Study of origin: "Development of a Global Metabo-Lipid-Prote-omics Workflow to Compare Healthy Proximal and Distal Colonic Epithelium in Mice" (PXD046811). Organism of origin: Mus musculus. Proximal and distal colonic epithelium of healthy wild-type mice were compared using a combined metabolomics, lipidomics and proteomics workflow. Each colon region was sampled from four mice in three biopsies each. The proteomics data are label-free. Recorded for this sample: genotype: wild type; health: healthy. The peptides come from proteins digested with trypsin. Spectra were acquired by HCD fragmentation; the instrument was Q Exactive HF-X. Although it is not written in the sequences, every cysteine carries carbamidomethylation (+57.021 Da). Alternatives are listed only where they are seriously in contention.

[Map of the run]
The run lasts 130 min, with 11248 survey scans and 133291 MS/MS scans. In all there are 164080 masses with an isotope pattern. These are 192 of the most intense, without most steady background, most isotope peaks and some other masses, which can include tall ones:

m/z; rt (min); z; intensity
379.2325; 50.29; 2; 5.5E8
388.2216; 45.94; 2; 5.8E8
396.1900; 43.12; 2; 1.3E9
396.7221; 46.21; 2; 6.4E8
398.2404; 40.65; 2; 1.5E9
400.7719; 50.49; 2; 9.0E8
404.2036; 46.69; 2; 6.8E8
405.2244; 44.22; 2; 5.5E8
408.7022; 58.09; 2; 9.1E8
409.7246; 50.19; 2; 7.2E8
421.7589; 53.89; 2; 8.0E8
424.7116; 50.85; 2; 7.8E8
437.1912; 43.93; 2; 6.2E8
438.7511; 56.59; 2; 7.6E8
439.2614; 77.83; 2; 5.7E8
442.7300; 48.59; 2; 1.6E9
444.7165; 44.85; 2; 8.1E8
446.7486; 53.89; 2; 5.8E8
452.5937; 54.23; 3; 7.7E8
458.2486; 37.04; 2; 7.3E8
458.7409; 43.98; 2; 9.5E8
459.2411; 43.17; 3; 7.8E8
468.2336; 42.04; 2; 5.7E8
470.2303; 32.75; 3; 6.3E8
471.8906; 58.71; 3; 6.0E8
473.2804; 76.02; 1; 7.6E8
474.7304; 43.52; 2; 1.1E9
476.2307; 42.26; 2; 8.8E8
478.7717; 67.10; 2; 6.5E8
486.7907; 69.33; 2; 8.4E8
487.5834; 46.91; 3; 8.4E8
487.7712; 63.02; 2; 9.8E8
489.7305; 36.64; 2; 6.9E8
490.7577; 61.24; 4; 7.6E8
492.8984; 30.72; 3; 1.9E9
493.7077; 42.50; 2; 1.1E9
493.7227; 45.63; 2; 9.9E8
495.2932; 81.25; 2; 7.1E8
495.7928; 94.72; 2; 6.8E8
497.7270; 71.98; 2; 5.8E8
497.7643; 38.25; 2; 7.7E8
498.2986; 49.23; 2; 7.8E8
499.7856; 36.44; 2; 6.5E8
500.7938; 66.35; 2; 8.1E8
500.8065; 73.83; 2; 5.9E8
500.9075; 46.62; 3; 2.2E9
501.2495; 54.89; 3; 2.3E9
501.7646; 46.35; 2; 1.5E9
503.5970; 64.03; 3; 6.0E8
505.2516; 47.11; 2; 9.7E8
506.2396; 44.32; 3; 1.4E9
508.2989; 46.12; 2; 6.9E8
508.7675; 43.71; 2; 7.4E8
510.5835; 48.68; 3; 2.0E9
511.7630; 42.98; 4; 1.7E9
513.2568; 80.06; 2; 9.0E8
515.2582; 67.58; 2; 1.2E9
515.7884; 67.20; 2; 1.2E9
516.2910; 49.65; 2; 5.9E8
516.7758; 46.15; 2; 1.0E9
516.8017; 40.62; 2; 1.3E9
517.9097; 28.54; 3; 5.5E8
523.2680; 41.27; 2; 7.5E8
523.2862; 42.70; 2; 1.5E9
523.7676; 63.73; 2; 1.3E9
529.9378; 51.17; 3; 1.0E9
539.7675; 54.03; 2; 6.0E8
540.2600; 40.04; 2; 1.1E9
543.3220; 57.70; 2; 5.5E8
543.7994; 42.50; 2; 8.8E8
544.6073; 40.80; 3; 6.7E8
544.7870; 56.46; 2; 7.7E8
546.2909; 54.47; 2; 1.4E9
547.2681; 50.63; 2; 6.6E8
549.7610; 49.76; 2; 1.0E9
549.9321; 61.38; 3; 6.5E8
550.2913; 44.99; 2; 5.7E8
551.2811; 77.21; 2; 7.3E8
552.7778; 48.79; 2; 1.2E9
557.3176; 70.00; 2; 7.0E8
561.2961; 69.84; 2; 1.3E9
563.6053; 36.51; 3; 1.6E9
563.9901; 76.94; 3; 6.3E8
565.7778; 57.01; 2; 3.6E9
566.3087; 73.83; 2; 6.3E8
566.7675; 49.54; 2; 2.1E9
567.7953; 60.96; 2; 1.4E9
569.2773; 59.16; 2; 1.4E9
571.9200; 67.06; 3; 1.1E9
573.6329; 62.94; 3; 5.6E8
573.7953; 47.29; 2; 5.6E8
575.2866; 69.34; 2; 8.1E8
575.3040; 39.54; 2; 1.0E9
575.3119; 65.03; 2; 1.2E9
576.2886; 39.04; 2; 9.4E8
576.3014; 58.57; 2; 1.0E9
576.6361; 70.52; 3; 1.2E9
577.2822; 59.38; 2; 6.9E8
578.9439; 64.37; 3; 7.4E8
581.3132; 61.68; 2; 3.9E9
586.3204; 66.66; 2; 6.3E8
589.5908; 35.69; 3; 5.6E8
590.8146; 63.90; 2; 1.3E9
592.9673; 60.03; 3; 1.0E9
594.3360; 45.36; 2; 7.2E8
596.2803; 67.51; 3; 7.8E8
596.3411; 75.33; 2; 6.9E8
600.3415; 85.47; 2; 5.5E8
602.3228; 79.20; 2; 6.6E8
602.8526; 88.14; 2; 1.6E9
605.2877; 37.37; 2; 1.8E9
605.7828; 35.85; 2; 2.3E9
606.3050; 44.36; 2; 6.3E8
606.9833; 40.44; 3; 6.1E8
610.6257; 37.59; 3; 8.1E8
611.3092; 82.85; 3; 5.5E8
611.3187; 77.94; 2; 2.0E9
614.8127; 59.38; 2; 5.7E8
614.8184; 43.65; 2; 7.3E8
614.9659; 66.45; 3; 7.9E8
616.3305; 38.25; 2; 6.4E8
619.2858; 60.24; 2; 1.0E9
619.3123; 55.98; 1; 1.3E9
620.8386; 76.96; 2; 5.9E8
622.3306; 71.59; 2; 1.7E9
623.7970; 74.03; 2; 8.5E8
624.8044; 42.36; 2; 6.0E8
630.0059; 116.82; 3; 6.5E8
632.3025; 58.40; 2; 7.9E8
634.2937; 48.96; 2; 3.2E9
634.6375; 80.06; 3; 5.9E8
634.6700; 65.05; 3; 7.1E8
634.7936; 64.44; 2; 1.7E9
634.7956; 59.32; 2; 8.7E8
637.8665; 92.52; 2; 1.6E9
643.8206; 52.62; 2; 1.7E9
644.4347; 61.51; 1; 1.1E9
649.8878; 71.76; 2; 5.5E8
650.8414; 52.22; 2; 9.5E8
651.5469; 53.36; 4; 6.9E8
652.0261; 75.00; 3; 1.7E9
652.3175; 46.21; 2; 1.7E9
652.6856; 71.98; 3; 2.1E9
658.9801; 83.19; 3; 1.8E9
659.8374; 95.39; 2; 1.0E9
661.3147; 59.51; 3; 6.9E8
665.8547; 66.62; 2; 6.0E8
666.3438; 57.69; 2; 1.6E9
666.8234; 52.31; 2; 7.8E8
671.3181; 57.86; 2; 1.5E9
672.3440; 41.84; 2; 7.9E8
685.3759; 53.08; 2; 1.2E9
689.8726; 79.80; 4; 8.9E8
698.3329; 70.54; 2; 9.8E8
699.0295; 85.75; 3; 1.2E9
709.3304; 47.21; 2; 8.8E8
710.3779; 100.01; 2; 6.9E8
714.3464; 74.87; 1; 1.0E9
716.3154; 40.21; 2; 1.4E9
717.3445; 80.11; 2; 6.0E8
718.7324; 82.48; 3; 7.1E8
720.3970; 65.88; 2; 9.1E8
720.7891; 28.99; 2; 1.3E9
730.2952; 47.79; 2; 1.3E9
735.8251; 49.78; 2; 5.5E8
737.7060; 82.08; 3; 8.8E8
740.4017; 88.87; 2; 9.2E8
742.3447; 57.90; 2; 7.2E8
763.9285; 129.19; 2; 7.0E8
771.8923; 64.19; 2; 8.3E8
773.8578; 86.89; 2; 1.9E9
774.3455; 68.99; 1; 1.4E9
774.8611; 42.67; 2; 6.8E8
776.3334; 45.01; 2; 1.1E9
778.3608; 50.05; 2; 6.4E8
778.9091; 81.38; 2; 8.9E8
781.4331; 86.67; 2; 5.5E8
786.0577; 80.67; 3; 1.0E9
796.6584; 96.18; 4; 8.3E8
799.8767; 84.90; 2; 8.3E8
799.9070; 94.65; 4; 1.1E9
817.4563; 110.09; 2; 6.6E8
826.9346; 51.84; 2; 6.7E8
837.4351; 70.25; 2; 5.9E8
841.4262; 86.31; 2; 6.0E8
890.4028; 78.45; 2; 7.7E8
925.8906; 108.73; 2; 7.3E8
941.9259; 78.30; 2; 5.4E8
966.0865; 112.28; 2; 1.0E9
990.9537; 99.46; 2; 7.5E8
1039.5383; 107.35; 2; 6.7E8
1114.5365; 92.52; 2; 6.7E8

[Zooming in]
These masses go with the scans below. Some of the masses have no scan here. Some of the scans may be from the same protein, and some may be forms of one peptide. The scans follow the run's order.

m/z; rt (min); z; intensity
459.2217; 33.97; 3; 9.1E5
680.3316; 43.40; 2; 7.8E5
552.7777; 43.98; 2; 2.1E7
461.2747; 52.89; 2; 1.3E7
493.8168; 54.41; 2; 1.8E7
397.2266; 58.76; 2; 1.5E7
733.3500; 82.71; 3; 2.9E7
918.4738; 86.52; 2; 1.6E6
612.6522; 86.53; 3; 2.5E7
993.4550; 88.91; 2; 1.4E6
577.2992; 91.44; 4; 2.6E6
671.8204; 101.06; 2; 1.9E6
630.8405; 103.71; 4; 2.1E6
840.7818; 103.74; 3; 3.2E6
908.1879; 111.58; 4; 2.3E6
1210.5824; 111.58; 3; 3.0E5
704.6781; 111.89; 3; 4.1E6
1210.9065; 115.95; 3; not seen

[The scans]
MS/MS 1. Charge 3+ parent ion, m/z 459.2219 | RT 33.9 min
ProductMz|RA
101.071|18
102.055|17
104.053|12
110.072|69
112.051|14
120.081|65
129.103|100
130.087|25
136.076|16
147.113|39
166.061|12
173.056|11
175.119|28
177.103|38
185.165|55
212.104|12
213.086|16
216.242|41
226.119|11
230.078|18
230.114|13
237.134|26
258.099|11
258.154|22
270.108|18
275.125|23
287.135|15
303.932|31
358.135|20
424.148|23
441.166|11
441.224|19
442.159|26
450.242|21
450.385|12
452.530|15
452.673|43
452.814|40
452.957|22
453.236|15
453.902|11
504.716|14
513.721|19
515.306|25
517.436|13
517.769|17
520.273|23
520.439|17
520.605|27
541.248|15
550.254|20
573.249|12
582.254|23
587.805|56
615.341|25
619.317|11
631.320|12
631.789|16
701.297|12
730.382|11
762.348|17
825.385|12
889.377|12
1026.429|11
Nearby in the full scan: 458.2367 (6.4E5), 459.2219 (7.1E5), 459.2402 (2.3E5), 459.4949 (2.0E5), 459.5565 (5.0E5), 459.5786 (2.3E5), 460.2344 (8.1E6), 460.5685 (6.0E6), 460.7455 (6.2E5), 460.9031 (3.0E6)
Explained peaks:
y_1+ +K	147.113
y_5+	701.297
y_7+ +TS	889.377
y_8+ +H	1026.429
y_8++	513.721
y_9++ +H	582.254
y_10++ +V	631.789
y_1-H2O+	129.103
y_1-NH3+	130.087
y_8-H2O++	504.716
y_9-CH4SO++	550.254
y_9-H2O++	573.249
a_2+	185.165
imm(E)	102.055
imm(M)	104.053
imm(H)	110.072
imm(F)	120.081
Suggested sequence: IVHHTSFEM[Oxidation]MK
How sure: 65%
Other candidates: IVHHTSFEMM[Oxidation]K (30%)
The doubt is over which residue is modified.
Source protein: Sulfotransferase 1B1 (Sult1b1, Q9QWG7)

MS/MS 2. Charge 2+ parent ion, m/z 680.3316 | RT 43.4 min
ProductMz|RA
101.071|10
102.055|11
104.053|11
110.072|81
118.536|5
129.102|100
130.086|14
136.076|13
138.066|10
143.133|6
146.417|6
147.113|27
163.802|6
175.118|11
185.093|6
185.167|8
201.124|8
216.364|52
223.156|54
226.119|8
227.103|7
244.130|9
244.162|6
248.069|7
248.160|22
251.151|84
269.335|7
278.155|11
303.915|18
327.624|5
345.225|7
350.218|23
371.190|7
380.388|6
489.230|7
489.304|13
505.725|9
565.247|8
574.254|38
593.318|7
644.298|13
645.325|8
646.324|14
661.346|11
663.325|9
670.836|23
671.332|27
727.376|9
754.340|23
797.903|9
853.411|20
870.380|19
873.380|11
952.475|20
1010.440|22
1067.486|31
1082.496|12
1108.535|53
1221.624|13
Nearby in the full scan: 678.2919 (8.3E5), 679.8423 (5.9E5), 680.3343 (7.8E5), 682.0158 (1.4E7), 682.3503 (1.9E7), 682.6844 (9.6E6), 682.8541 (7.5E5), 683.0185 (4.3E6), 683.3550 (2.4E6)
Explained peaks:
y_1+ +K	147.113
y_2+ +M	278.155
y_7+	873.380
y_8+ +H	1010.440
y_8++	505.725
y_9++ +H	574.254
b_3+ +IVH	350.218
b_9+	1082.496
y_1-H2O+	129.102
y_1-NH3+	130.086
y_9-H2O++	565.247
a_2+	185.167
prec-H2O++	671.332
imm(E)	102.055
imm(M)	104.053
imm(H)	110.072
Suggested sequence: IVHHTSFEMMK
How sure: 98%
Source protein: Sulfotransferase 1B1 (Sult1b1, Q9QWG7)
Probably co-isolated: HLSCTVGDLQTK [z=2] - y_2+ 248.160, b_2+ 251.151, y_4+ 489.304, y_6+ 661.346, b_8+ 870.380, y_10+ 1108.535

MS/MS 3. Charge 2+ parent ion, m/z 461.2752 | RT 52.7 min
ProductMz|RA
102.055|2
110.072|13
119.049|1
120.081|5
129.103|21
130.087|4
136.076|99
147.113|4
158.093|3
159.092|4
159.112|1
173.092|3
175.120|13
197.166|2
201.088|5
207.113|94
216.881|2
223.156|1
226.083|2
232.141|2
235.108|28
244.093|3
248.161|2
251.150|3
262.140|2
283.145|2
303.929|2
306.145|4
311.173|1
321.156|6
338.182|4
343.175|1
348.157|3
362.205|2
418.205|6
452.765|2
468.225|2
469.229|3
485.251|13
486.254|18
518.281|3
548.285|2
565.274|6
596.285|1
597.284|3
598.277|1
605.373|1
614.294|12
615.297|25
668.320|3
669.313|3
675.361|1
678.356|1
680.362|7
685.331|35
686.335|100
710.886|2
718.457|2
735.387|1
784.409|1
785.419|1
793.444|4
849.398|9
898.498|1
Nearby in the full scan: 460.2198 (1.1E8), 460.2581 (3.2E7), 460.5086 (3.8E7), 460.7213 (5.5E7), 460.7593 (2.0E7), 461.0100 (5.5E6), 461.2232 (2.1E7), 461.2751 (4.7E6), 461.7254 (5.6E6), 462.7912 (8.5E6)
Explained peaks:
y_1+ +K	147.113
y_2+ +D	262.140
y_6+	680.362
y_7+ +I	793.444
y_1-H2O+	129.103
y_1-NH3+	130.087
prec-NH3++	452.765
imm(F)	120.081
Suggested sequence: KIASFLDK
How sure: 90%
Source protein: Sulfotransferase 1B1 (Sult1b1, Q9QWG7)

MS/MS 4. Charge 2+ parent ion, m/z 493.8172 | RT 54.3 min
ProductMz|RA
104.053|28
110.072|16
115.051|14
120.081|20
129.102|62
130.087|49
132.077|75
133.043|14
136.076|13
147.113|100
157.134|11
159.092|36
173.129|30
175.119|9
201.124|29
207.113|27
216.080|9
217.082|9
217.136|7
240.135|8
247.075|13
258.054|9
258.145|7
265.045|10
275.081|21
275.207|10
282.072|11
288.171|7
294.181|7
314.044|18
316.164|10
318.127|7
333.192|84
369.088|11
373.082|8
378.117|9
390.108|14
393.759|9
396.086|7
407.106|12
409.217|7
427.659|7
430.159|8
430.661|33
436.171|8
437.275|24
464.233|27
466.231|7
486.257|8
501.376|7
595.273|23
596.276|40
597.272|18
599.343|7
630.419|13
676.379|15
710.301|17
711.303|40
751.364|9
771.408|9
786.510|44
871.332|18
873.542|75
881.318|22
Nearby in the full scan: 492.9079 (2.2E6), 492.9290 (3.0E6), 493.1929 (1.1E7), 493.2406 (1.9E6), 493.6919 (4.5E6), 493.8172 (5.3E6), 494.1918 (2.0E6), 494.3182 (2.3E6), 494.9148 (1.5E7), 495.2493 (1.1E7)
Explained peaks:
y_1+ +K	147.113
y_2+ +K	275.207
y_4+ +LL	501.376
y_5+ +E	630.419
y_7+ +GV	786.510
y_7++	393.759
y_8+ +S	873.542
y_8++	437.275
b_2+ +IS	201.124
b_3+ +G	258.145
b_5+ +VE	486.257
b_6+ +L	599.343
y_1-H2O+	129.102
y_1-NH3+	130.087
b_3-H2O+	240.135
a_2+	173.129
Suggested sequence: ISGVELLKK
How sure: 99%
Source protein: Sulfotransferase 1B1 (Sult1b1, Q9QWG7)
Probably co-isolated: NCDMMWK [z=2] - b_2+ 275.081, y_2+ 333.192, b_3+ 390.108, y_3+ 464.233, y_4+ 595.273, y_5+ 710.301

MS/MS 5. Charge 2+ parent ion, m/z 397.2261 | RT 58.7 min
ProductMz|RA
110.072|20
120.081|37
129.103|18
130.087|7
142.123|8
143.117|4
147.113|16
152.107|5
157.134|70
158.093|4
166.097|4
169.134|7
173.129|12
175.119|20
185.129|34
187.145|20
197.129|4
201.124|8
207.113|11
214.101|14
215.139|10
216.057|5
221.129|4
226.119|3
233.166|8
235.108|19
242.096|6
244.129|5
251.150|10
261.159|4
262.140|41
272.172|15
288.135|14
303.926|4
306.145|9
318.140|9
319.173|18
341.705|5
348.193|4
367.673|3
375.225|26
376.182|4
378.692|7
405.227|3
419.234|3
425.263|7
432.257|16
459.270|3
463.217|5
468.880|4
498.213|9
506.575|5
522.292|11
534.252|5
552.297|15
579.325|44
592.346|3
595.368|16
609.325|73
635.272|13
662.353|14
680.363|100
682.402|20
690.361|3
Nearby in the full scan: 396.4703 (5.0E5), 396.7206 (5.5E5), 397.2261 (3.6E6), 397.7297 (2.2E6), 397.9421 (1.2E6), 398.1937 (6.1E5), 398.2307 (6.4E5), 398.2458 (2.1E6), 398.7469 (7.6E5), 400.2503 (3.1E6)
Relative to scan 3, this peptide measures about 128.10 Da lighter. The peaks in common include that scan's y_1+, y_2+ and y_6+.
Explained peaks:
y_1+ +K	147.113
y_2+ +D	262.140
y_3+ +L	375.225
y_4+ +F	522.292
y_5+ +S	609.325
y_6+ +A	680.363
b_2+ +IA	185.129
b_4+ +SF	419.234
y_1-H2O+	129.103
y_1-NH3+	130.087
y_2-H2O+	244.129
y_6-H2O+	662.353
a_2+	157.134
SF-CO internal	207.113
FL-CO internal	233.166
SF internal	235.108
FL internal	261.159
ASF-H2O internal	288.135
ASF internal	306.145
SFL internal	348.193
SFLD internal	463.217
imm(F)	120.081
Suggested sequence: IASFLDK
How sure: 99%
Source protein: Sulfotransferase 1B1 (Sult1b1, Q9QWG7)

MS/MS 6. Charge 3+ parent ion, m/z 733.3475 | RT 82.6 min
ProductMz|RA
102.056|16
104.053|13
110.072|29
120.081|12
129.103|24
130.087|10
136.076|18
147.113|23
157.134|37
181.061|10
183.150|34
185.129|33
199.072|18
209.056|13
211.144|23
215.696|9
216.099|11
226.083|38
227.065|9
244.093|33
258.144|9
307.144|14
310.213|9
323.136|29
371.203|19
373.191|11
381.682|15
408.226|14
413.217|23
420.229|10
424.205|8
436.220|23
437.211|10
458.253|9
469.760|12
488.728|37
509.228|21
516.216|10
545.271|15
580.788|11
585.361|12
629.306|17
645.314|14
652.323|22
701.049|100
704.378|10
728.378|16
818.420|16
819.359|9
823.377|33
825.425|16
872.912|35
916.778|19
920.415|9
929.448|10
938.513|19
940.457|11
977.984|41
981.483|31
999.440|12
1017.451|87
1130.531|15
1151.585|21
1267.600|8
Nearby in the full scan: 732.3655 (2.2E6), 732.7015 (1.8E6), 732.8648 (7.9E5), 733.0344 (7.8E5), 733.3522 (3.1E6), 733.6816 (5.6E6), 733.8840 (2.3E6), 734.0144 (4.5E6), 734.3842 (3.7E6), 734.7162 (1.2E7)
Explained peaks:
y_1+ +K	147.113
y_3+ +HS	371.203
y_7+	819.359
y_9+ +PT	1017.451
y_9++	509.228
y_10+ +L	1130.531
y_11+ +H	1267.600
y_14++ +NYT	823.377
y_15++ +V	872.912
y_16++ +L	929.448
y_17++ +P	977.984
y_17+++	652.323
b_2+ +EN	244.093
y_1-H2O+	129.103
y_1-NH3+	130.087
y_9-H2O+	999.440
b_2-H2O+	226.083
b_2-NH3+	227.065
b_3-H2O+	323.136
b_4-H2O+	436.220
a_1+	102.056
a_2+	216.099
PL-CO internal	183.150
PL internal	211.144
PLV internal	310.213
imm(M)	104.053
imm(H)	110.072
imm(Y)	136.076
Suggested sequence: ENPLVNYTHLPTAMMDHSK
How sure: 90%
Source protein: Sulfotransferase 1B1 (Sult1b1, Q9QWG7)
Probably co-isolated: ALMGLYNGQVLCK [z=2] - b_2+ 185.129, y_2+ 307.144, b_4+ 373.191, y_3+ 420.229, y_6+ 704.378, y_7+ 818.420, y_8+ 981.483, y_10+ 1151.585

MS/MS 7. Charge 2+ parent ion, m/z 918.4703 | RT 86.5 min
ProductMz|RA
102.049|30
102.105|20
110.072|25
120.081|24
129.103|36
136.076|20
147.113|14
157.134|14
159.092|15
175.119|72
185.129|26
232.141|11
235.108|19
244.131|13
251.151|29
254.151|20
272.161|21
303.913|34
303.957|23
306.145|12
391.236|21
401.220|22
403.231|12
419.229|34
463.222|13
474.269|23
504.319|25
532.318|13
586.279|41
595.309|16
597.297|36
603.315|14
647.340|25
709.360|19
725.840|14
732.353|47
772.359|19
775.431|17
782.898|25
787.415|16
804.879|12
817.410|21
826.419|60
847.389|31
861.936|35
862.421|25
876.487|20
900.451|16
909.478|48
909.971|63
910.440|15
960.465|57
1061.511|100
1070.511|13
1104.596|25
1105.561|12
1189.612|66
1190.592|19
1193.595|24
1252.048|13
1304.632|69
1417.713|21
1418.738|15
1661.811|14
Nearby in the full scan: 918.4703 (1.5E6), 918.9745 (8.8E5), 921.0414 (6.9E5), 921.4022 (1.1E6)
Against scan 5, the neutral mass is about 1042.49 Da heavier. Shared peaks include scan 5's b_2+ and b_4+. Moved by the same mass: scan 5's y_1+ to 1189.612 (y_10+ here), y_2+ to 1304.632 (y_11+ here), y_3+ to 1417.713 (y_12+ here).
Explained peaks:
y_1+ +R	175.119
y_3+ +LD	403.231
y_4+ +A	474.269
y_5+ +E	603.315
y_6+ +E	732.353
y_7+ +D	847.389
y_8+ +L	960.465
y_9+ +T	1061.511
y_10+ +K	1189.612
y_10++	595.309
y_11+ +D	1304.632
y_12+ +L	1417.713
y_12++	709.360
y_13++ +F	782.898
y_14++ +S	826.419
y_15++ +A	861.936
b_2+ +IA	185.129
b_3+ +S	272.161
b_4+ +F	419.229
b_5+ +L	532.318
b_6+ +D	647.340
b_7+ +K	775.431
b_8+ +T	876.487
b_10+ +LD	1104.596
b_15+	1661.811
y_5-NH3+	586.279
y_14-H2O++	817.410
b_3-H2O+	254.151
b_4-H2O+	401.220
a_2+	157.134
a_4+	391.236
a_5+	504.319
prec-H2O++	909.478
prec-NH3++	909.971
SF internal	235.108
DK internal	244.131
ASF internal	306.145
SFLD internal	463.222
imm(F)	120.081
Suggested sequence: IASFLDKTLDEEALDR
How sure: 99%
Source protein: Sulfotransferase 1B1 (Sult1b1, Q9QWG7)

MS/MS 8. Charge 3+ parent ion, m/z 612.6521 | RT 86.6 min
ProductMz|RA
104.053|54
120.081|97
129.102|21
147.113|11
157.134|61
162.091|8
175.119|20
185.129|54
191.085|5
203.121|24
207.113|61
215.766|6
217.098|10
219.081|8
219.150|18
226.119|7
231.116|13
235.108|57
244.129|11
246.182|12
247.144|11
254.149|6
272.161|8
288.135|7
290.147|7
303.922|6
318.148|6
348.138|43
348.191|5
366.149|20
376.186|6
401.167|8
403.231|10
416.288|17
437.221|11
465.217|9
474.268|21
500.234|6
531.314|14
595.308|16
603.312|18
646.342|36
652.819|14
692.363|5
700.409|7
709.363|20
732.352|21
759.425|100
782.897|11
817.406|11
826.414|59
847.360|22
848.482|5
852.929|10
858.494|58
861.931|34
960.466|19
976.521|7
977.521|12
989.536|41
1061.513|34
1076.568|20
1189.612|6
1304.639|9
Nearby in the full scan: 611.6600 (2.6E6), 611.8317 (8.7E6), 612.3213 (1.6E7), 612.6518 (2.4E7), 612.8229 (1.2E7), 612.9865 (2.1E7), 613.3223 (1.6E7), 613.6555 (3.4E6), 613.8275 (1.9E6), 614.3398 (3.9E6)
Same neutral mass as scan 7, at another charge and at about the same time. Recurring here: scan 7's y_9+, y_10+, y_10++, y_11+, y_12++, y_13++, y_14++ and y_15++.
Explained peaks:
y_1+ +R	175.119
y_2+ +D	290.147
y_3+ +L	403.231
y_4+ +A	474.268
y_5+ +E	603.312
y_6+ +E	732.352
y_8+ +LD	960.466
y_9+ +T	1061.513
y_10+ +K	1189.612
y_10++	595.308
y_11+ +D	1304.639
y_11++	652.819
y_12++ +L	709.363
y_13++ +F	782.897
y_14++ +S	826.414
y_15++ +A	861.931
b_2+ +IA	185.129
b_3+ +S	272.161
y_14-H2O++	817.406
y_15-H2O++	852.929
b_3-H2O+	254.149
a_2+	157.134
SF-CO internal	207.113
SF-H2O internal	217.098
SF internal	235.108
DK internal	244.129
SFL internal	348.191
FLD internal	376.186
imm(F)	120.081
Suggested sequence: IASFLDKTLDEEALDR
How sure: 99%
Source protein: Sulfotransferase 1B1 (Sult1b1, Q9QWG7)

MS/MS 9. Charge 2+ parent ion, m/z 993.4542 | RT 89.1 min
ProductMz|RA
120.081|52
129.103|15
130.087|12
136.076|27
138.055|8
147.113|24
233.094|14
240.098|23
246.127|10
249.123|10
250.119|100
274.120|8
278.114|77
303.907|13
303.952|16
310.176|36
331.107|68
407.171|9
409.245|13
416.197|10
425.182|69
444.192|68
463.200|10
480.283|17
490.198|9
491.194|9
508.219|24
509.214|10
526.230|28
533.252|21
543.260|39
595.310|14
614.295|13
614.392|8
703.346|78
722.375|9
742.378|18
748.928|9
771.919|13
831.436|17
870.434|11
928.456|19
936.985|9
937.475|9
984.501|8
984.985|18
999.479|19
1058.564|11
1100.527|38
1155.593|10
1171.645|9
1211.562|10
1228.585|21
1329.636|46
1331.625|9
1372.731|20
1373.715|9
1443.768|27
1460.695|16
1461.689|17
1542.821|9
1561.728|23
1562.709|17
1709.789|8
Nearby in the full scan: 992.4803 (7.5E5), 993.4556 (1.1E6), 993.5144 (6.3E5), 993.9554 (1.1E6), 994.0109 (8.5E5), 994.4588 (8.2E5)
Explained peaks:
y_1+ +K	147.113
y_2+ +Y	310.176
y_3+ +V	409.245
y_4+ +A	480.283
y_5+ +D	595.310
y_6+ +F	742.378
y_7+ +Q	870.434
y_8+ +E	999.479
y_9+ +T	1100.527
y_10+ +Q	1228.585
y_11+ +T	1329.636
y_13+ +TM	1561.728
b_2+ +NY	278.114
b_3+ +F	425.182
b_4+ +T	526.230
y_1-H2O+	129.103
y_1-NH3+	130.087
y_10-NH3+	1211.562
b_3-H2O+	407.171
b_4-H2O+	508.219
a_2+	250.119
TM internal	233.094
FT internal	249.123
imm(F)	120.081
imm(Y)	136.076
Suggested sequence: NYFTMTQTEQFDAVYK
How sure: 99%
Source protein: Sulfotransferase 1B1 (Sult1b1, Q9QWG7)

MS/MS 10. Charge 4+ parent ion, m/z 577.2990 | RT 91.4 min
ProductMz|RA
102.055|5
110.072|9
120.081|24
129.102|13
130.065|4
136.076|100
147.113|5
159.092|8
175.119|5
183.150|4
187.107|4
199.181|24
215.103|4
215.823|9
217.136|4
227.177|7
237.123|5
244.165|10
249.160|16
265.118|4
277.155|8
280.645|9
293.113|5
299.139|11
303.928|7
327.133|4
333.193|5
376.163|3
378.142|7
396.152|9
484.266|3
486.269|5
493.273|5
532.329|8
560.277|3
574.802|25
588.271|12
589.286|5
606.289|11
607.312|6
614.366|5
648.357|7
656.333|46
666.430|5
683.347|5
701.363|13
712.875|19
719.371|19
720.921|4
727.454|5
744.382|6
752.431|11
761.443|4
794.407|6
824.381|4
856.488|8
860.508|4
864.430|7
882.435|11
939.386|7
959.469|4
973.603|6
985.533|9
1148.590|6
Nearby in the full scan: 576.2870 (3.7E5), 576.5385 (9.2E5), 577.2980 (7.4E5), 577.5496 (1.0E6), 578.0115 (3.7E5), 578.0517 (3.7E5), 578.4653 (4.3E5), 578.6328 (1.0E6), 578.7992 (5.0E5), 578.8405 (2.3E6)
Explained peaks:
y_1+ +K	147.113
y_2+ +P	244.165
y_4+ +QN	486.269
y_5+ +K	614.366
y_6+ +L	727.454
y_7+ +E	856.488
y_8+ +E	985.533
y_8++	493.273
y_9+ +Y	1148.590
y_9++	574.802
y_10++ +Y	656.333
y_11++ +L	712.875
y_12++ +Y	794.407
b_3+ +EEH	396.152
b_5+ +PL	606.289
b_6+ +L	719.371
b_7+ +Y	882.435
y_1-H2O+	129.102
y_8-H2O++	484.266
b_3-H2O+	378.142
b_5-H2O+	588.271
b_6-H2O+	701.363
b_7-H2O+	864.430
a_1+	102.055
LL-CO internal	199.181
LL internal	227.177
LY-CO internal	249.160
YE-CO internal	265.118
LY internal	277.155
YE internal	293.113
YY-CO internal	299.139
YY internal	327.133
imm(H)	110.072
imm(Y)	136.076
Suggested sequence: EEHPLLYLYYEELKQNPK
How sure: 99%
Source protein: Sulfotransferase 1B1 (Sult1b1, Q9QWG7)

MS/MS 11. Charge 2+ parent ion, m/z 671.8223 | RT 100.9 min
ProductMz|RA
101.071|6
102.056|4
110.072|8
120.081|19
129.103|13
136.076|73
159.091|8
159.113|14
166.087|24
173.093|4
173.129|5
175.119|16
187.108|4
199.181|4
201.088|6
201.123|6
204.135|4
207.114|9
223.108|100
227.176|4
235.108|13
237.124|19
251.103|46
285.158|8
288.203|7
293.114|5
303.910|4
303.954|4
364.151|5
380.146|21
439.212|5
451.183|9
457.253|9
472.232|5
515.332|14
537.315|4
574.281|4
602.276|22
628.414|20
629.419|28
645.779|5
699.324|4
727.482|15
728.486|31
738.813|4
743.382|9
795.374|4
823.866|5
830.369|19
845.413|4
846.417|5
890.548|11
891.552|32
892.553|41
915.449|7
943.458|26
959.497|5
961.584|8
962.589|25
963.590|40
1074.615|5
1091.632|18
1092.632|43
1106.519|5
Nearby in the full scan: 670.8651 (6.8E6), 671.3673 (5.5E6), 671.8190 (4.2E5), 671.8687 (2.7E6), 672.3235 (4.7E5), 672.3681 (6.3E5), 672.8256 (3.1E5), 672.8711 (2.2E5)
Explained peaks:
y_1+ +F	166.087
y_2+ +A	237.124
b_4+	439.212
b_5+ +Y	602.276
b_6+ +P	699.324
b_7+ +M	830.369
b_8+ +I	943.458
b_8++	472.232
b_9+ +Y	1106.519
a_5+	574.281
imm(H)	110.072
imm(F)	120.081
imm(Y)	136.076
Suggested sequence: MIHGYPMIYAF
How sure: 99%
Source protein: Sulfotransferase 1B1 (Sult1b1, Q9QWG7)

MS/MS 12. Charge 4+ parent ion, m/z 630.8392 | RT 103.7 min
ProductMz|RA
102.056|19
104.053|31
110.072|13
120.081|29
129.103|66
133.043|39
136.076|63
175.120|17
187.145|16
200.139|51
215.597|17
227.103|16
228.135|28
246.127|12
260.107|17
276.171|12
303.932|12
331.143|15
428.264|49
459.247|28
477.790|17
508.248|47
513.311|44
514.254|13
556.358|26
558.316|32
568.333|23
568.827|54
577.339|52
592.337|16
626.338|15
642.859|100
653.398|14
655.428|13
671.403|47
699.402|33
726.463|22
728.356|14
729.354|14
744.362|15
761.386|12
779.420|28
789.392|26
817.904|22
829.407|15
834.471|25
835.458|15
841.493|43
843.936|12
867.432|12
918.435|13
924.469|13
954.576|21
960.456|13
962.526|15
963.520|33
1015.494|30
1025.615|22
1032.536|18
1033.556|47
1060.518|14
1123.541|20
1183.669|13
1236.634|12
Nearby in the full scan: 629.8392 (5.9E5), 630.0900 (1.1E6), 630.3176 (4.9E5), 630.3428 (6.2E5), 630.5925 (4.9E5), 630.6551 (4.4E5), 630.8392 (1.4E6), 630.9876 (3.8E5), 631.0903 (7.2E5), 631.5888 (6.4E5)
Explained peaks:
y_1+ +R	175.120
y_4+ +PGV	428.264
y_5+ +K	556.358
y_6+ +V	655.428
y_7+ +A	726.463
y_8+ +D	841.493
y_9+ +I	954.576
y_9++	477.790
y_10+ +A	1025.615
y_10++	513.311
y_11++ +Q	577.339
y_12++ +M	642.859
y_13++ +L	699.402
y_14++ +C	779.420
y_15++ +E	843.936
b_6+	671.403
b_7+ +Y	834.471
b_8+ +E	963.520
b_9+ +C	1123.541
b_10+ +L	1236.634
y_11-H2O++	568.333
y_11-NH3++	568.827
b_6-H2O+	653.398
b_16-H2O++	924.469
prec-H2O++++	626.338
VQ-CO internal	200.139
VQ internal	228.135
MQ internal	260.107
MQA internal	331.143
imm(E)	102.056
imm(M)	104.053
imm(C(cam))	133.043
imm(Y)	136.076
Suggested sequence: KLVQTTYECLMQAIDAVKPGVR
How sure: 99%
Source protein: Methionine aminopeptidase 1 (Metap1, Q8BP48)
Probably co-isolated: REDIVDTMVFKPSDVLLVHFR [z=4] - y_3+ 459.247, y_4+ 558.316, b_6+ 728.356, b_7+ 829.407

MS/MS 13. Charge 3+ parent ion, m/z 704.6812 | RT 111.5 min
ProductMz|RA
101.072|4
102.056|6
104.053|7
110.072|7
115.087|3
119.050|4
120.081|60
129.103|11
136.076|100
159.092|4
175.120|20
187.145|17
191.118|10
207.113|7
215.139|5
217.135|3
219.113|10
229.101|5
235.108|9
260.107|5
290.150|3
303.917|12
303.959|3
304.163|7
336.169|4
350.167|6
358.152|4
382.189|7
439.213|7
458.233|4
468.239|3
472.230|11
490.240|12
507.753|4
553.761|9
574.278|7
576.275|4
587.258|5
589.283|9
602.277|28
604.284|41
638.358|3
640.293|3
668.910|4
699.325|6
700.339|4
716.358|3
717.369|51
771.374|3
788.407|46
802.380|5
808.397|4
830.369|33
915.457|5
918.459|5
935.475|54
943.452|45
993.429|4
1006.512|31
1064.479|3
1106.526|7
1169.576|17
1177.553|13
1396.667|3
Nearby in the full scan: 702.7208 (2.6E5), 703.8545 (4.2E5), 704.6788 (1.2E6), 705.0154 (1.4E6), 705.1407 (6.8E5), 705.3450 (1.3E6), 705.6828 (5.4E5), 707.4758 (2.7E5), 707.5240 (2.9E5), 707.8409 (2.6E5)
Relative to scan 11, this peptide measures about 769.39 Da heavier. Recurring here: that scan's b_4+, b_5+, b_6+, b_7+, b_8+, b_8++ and b_9+. Moved by the same mass: that scan's y_1+ to 935.475 (y_7+ here), y_2+ to 1006.512 (y_8+ here).
Explained peaks:
y_1+ +R	175.120
y_2+ +E	304.163
y_3+ +W	490.240
y_4+ +N	604.284
y_5+ +L	717.369
y_6+ +A	788.407
y_7+ +F	935.475
y_7++	468.239
y_8+ +A	1006.512
y_9+ +Y	1169.576
b_3+ +MIH	382.189
b_4+ +G	439.213
b_5+ +Y	602.277
b_6+ +P	699.325
b_6++	350.167
b_7+ +M	830.369
b_8+ +I	943.452
b_8++	472.230
b_9+ +Y	1106.526
b_9++	553.761
b_10+ +A	1177.553
b_10++	589.283
y_4-NH3+	587.258
y_5-NH3+	700.339
y_6-NH3+	771.374
y_11-NH3+	1396.667
a_2+	217.135
a_5+	574.278
a_7+	802.380
a_8+	915.457
AF-CO internal	191.118
YA-CO internal	207.113
AF internal	219.113
PM internal	229.101
YA internal	235.108
AFA internal	290.150
HGY internal	358.152
imm(E)	102.056
imm(M)	104.053
imm(H)	110.072
imm(F)	120.081
imm(Y)	136.076
imm(W)	159.092
Suggested sequence: MIHGYPMIYAFALNWER
How sure: 99%
Source protein: Sulfotransferase 1B1 (Sult1b1, Q9QWG7)

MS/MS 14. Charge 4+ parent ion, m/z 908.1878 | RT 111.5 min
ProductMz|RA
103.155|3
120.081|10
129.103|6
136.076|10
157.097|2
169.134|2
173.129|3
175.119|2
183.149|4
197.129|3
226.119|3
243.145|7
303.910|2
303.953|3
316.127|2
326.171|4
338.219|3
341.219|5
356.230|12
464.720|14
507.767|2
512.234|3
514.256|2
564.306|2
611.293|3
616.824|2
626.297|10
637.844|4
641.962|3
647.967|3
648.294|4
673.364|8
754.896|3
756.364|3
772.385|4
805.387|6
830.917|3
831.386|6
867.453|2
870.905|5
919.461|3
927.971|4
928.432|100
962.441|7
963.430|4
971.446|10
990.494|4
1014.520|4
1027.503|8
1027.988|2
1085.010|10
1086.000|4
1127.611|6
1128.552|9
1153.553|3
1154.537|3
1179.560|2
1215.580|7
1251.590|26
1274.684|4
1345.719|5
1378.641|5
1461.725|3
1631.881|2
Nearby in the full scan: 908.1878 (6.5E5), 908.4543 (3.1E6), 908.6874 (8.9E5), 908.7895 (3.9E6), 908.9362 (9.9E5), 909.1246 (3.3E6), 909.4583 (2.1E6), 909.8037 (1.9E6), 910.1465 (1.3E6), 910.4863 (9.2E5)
Explained peaks:
y_9+	1154.537
y_10+ +P	1251.590
y_10++	626.297
y_12+ +PL	1461.725
y_29+++	1153.553
b_5+	514.256
b_14++	805.387
b_15++ +M	870.905
b_17++ +NS	971.446
b_17+++	647.967
b_18++ +I	1027.988
b_19++ +N	1085.010
y_1-H2O+	129.103
b_17-H2O++	962.441
imm(F)	120.081
imm(Y)	136.076
Suggested sequence: NGKDVAVSYYHFDLMNSINPLPGTWEEYLEK
How sure: 90%
Source protein: Sulfotransferase 1B1 (Sult1b1, Q9QWG7)
Probably co-isolated: NKIPVEADFLFAYSTVPGYYSWR [z=3] - y_1+ 175.119, b_2+ 243.145, b_3+ 356.230, y_4+ 611.293, b_8+ 867.453, y_7+ 928.432, b_9+ 1014.520, y_8+ 1027.503, b_10+ 1127.611, y_9+ 1128.552, y_10+ 1215.580, b_11+ 1274.684, b_12+ 1345.719, y_11+ 1378.641

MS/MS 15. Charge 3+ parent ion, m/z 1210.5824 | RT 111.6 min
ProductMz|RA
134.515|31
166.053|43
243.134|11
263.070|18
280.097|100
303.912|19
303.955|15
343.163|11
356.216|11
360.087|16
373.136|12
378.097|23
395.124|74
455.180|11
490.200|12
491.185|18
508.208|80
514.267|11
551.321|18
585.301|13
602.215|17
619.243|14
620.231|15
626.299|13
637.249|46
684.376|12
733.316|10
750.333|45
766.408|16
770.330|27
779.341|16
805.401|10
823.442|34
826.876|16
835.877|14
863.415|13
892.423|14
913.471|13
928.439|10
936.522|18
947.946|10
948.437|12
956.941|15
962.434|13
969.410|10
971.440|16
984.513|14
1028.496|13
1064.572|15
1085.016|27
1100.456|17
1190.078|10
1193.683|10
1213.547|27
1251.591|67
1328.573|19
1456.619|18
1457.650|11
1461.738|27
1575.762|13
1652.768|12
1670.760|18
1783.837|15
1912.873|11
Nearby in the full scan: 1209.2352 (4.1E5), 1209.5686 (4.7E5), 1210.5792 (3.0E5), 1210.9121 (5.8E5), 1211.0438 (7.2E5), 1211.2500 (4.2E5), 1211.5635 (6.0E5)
The same neutral mass as scan 14, at another charge and at about the same time. Shared peaks include scan 14's b_5+, b_14++, b_17++, b_19++, y_10+, y_10++ and y_12+.
Explained peaks:
y_10+	1251.591
y_10++	626.299
y_12+ +PL	1461.738
y_13+ +N	1575.762
b_5+	514.267
b_6+ +A	585.301
b_7+ +V	684.376
b_14++	805.401
b_17++ +MNS	971.440
b_19++ +IN	1085.016
b_21++ +PL	1190.078
b_17-H2O++	962.434
Suggested sequence: NGKDVAVSYYHFDLMNSINPLPGTWEEYLEK
How sure: 90%
Source protein: Sulfotransferase 1B1 (Sult1b1, Q9QWG7)

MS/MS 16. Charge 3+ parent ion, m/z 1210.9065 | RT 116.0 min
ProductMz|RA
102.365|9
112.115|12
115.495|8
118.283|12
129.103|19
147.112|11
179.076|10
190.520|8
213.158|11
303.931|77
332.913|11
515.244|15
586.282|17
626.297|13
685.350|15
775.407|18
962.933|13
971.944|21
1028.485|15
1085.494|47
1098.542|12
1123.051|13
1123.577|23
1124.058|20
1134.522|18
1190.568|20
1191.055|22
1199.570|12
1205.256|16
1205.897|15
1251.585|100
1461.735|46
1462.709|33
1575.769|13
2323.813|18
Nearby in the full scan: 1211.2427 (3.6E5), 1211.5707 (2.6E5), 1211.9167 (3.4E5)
Compared with scan 15, this peptide measures about 0.97 Da heavier. The peaks in common include that scan's y_10+, y_10++, y_12+ and y_13+. Moved by the same mass, divided by the ion's charge: scan 15's b_5+ to 515.244, b_6+ to 586.282, b_7+ to 685.350, b_17++ to 971.944, b_19++ to 1085.494.
Explained peaks:
y_1+ +K	147.112
y_10+	1251.585
y_10++	626.297
y_12+ +PL	1461.735
y_13+ +N	1575.769
b_5+	515.244
b_6+ +A	586.282
b_7+ +V	685.350
b_17++	971.944
b_18++ +I	1028.485
b_19++ +N	1085.494
b_21++ +PL	1190.568
y_1-H2O+	129.103
b_17-H2O++	962.933
Suggested sequence: N[Deamidated]GKDVAVSYYHFDLMNSINPLPGTWEEYLEK
How sure: 85%
Other candidates: other (15%)
Source protein: Sulfotransferase 1B1 (Sult1b1, Q9QWG7)

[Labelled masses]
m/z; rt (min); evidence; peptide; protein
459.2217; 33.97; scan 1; IVHHTSFEM[Oxidation]MK (site uncertain); Sult1b1
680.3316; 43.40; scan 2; IVHHTSFEMMK; Sult1b1
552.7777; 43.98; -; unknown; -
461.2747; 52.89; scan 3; KIASFLDK; Sult1b1
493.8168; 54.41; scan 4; ISGVELLKK; Sult1b1
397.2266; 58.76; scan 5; IASFLDK; Sult1b1
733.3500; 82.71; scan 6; ENPLVNYTHLPTAMMDHSK; Sult1b1
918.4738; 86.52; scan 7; IASFLDKTLDEEALDR; Sult1b1
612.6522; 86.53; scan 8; IASFLDKTLDEEALDR; Sult1b1
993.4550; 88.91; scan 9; NYFTMTQTEQFDAVYK; Sult1b1
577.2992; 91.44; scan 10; EEHPLLYLYYEELKQNPK; Sult1b1
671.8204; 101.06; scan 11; MIHGYPMIYAF; Sult1b1
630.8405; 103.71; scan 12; KLVQTTYECLMQAIDAVKPGVR; Metap1
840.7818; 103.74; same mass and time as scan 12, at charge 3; KLVQTTYECLMQAIDAVKPGVR; Metap1
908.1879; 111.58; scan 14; NGKDVAVSYYHFDLMNSINPLPGTWEEYLEK; Sult1b1
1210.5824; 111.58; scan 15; NGKDVAVSYYHFDLMNSINPLPGTWEEYLEK; Sult1b1
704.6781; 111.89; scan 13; MIHGYPMIYAFALNWER; Sult1b1
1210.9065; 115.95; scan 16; N[Deamidated]GKDVAVSYYHFDLMNSINPLPGTWEEYLEK; Sult1b1

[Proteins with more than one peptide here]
- Scans 1, 2, 3, 4, 5, 6, 7, 8, 9, 10, 11, 13, 14, 15 and 16: 11 peptides of Sulfotransferase 1B1 (Sult1b1, Q9QWG7). These scans cover residues 14-30, 91-99, 132-162, 185-202, 207-253 and 267-282 of its 299 residues.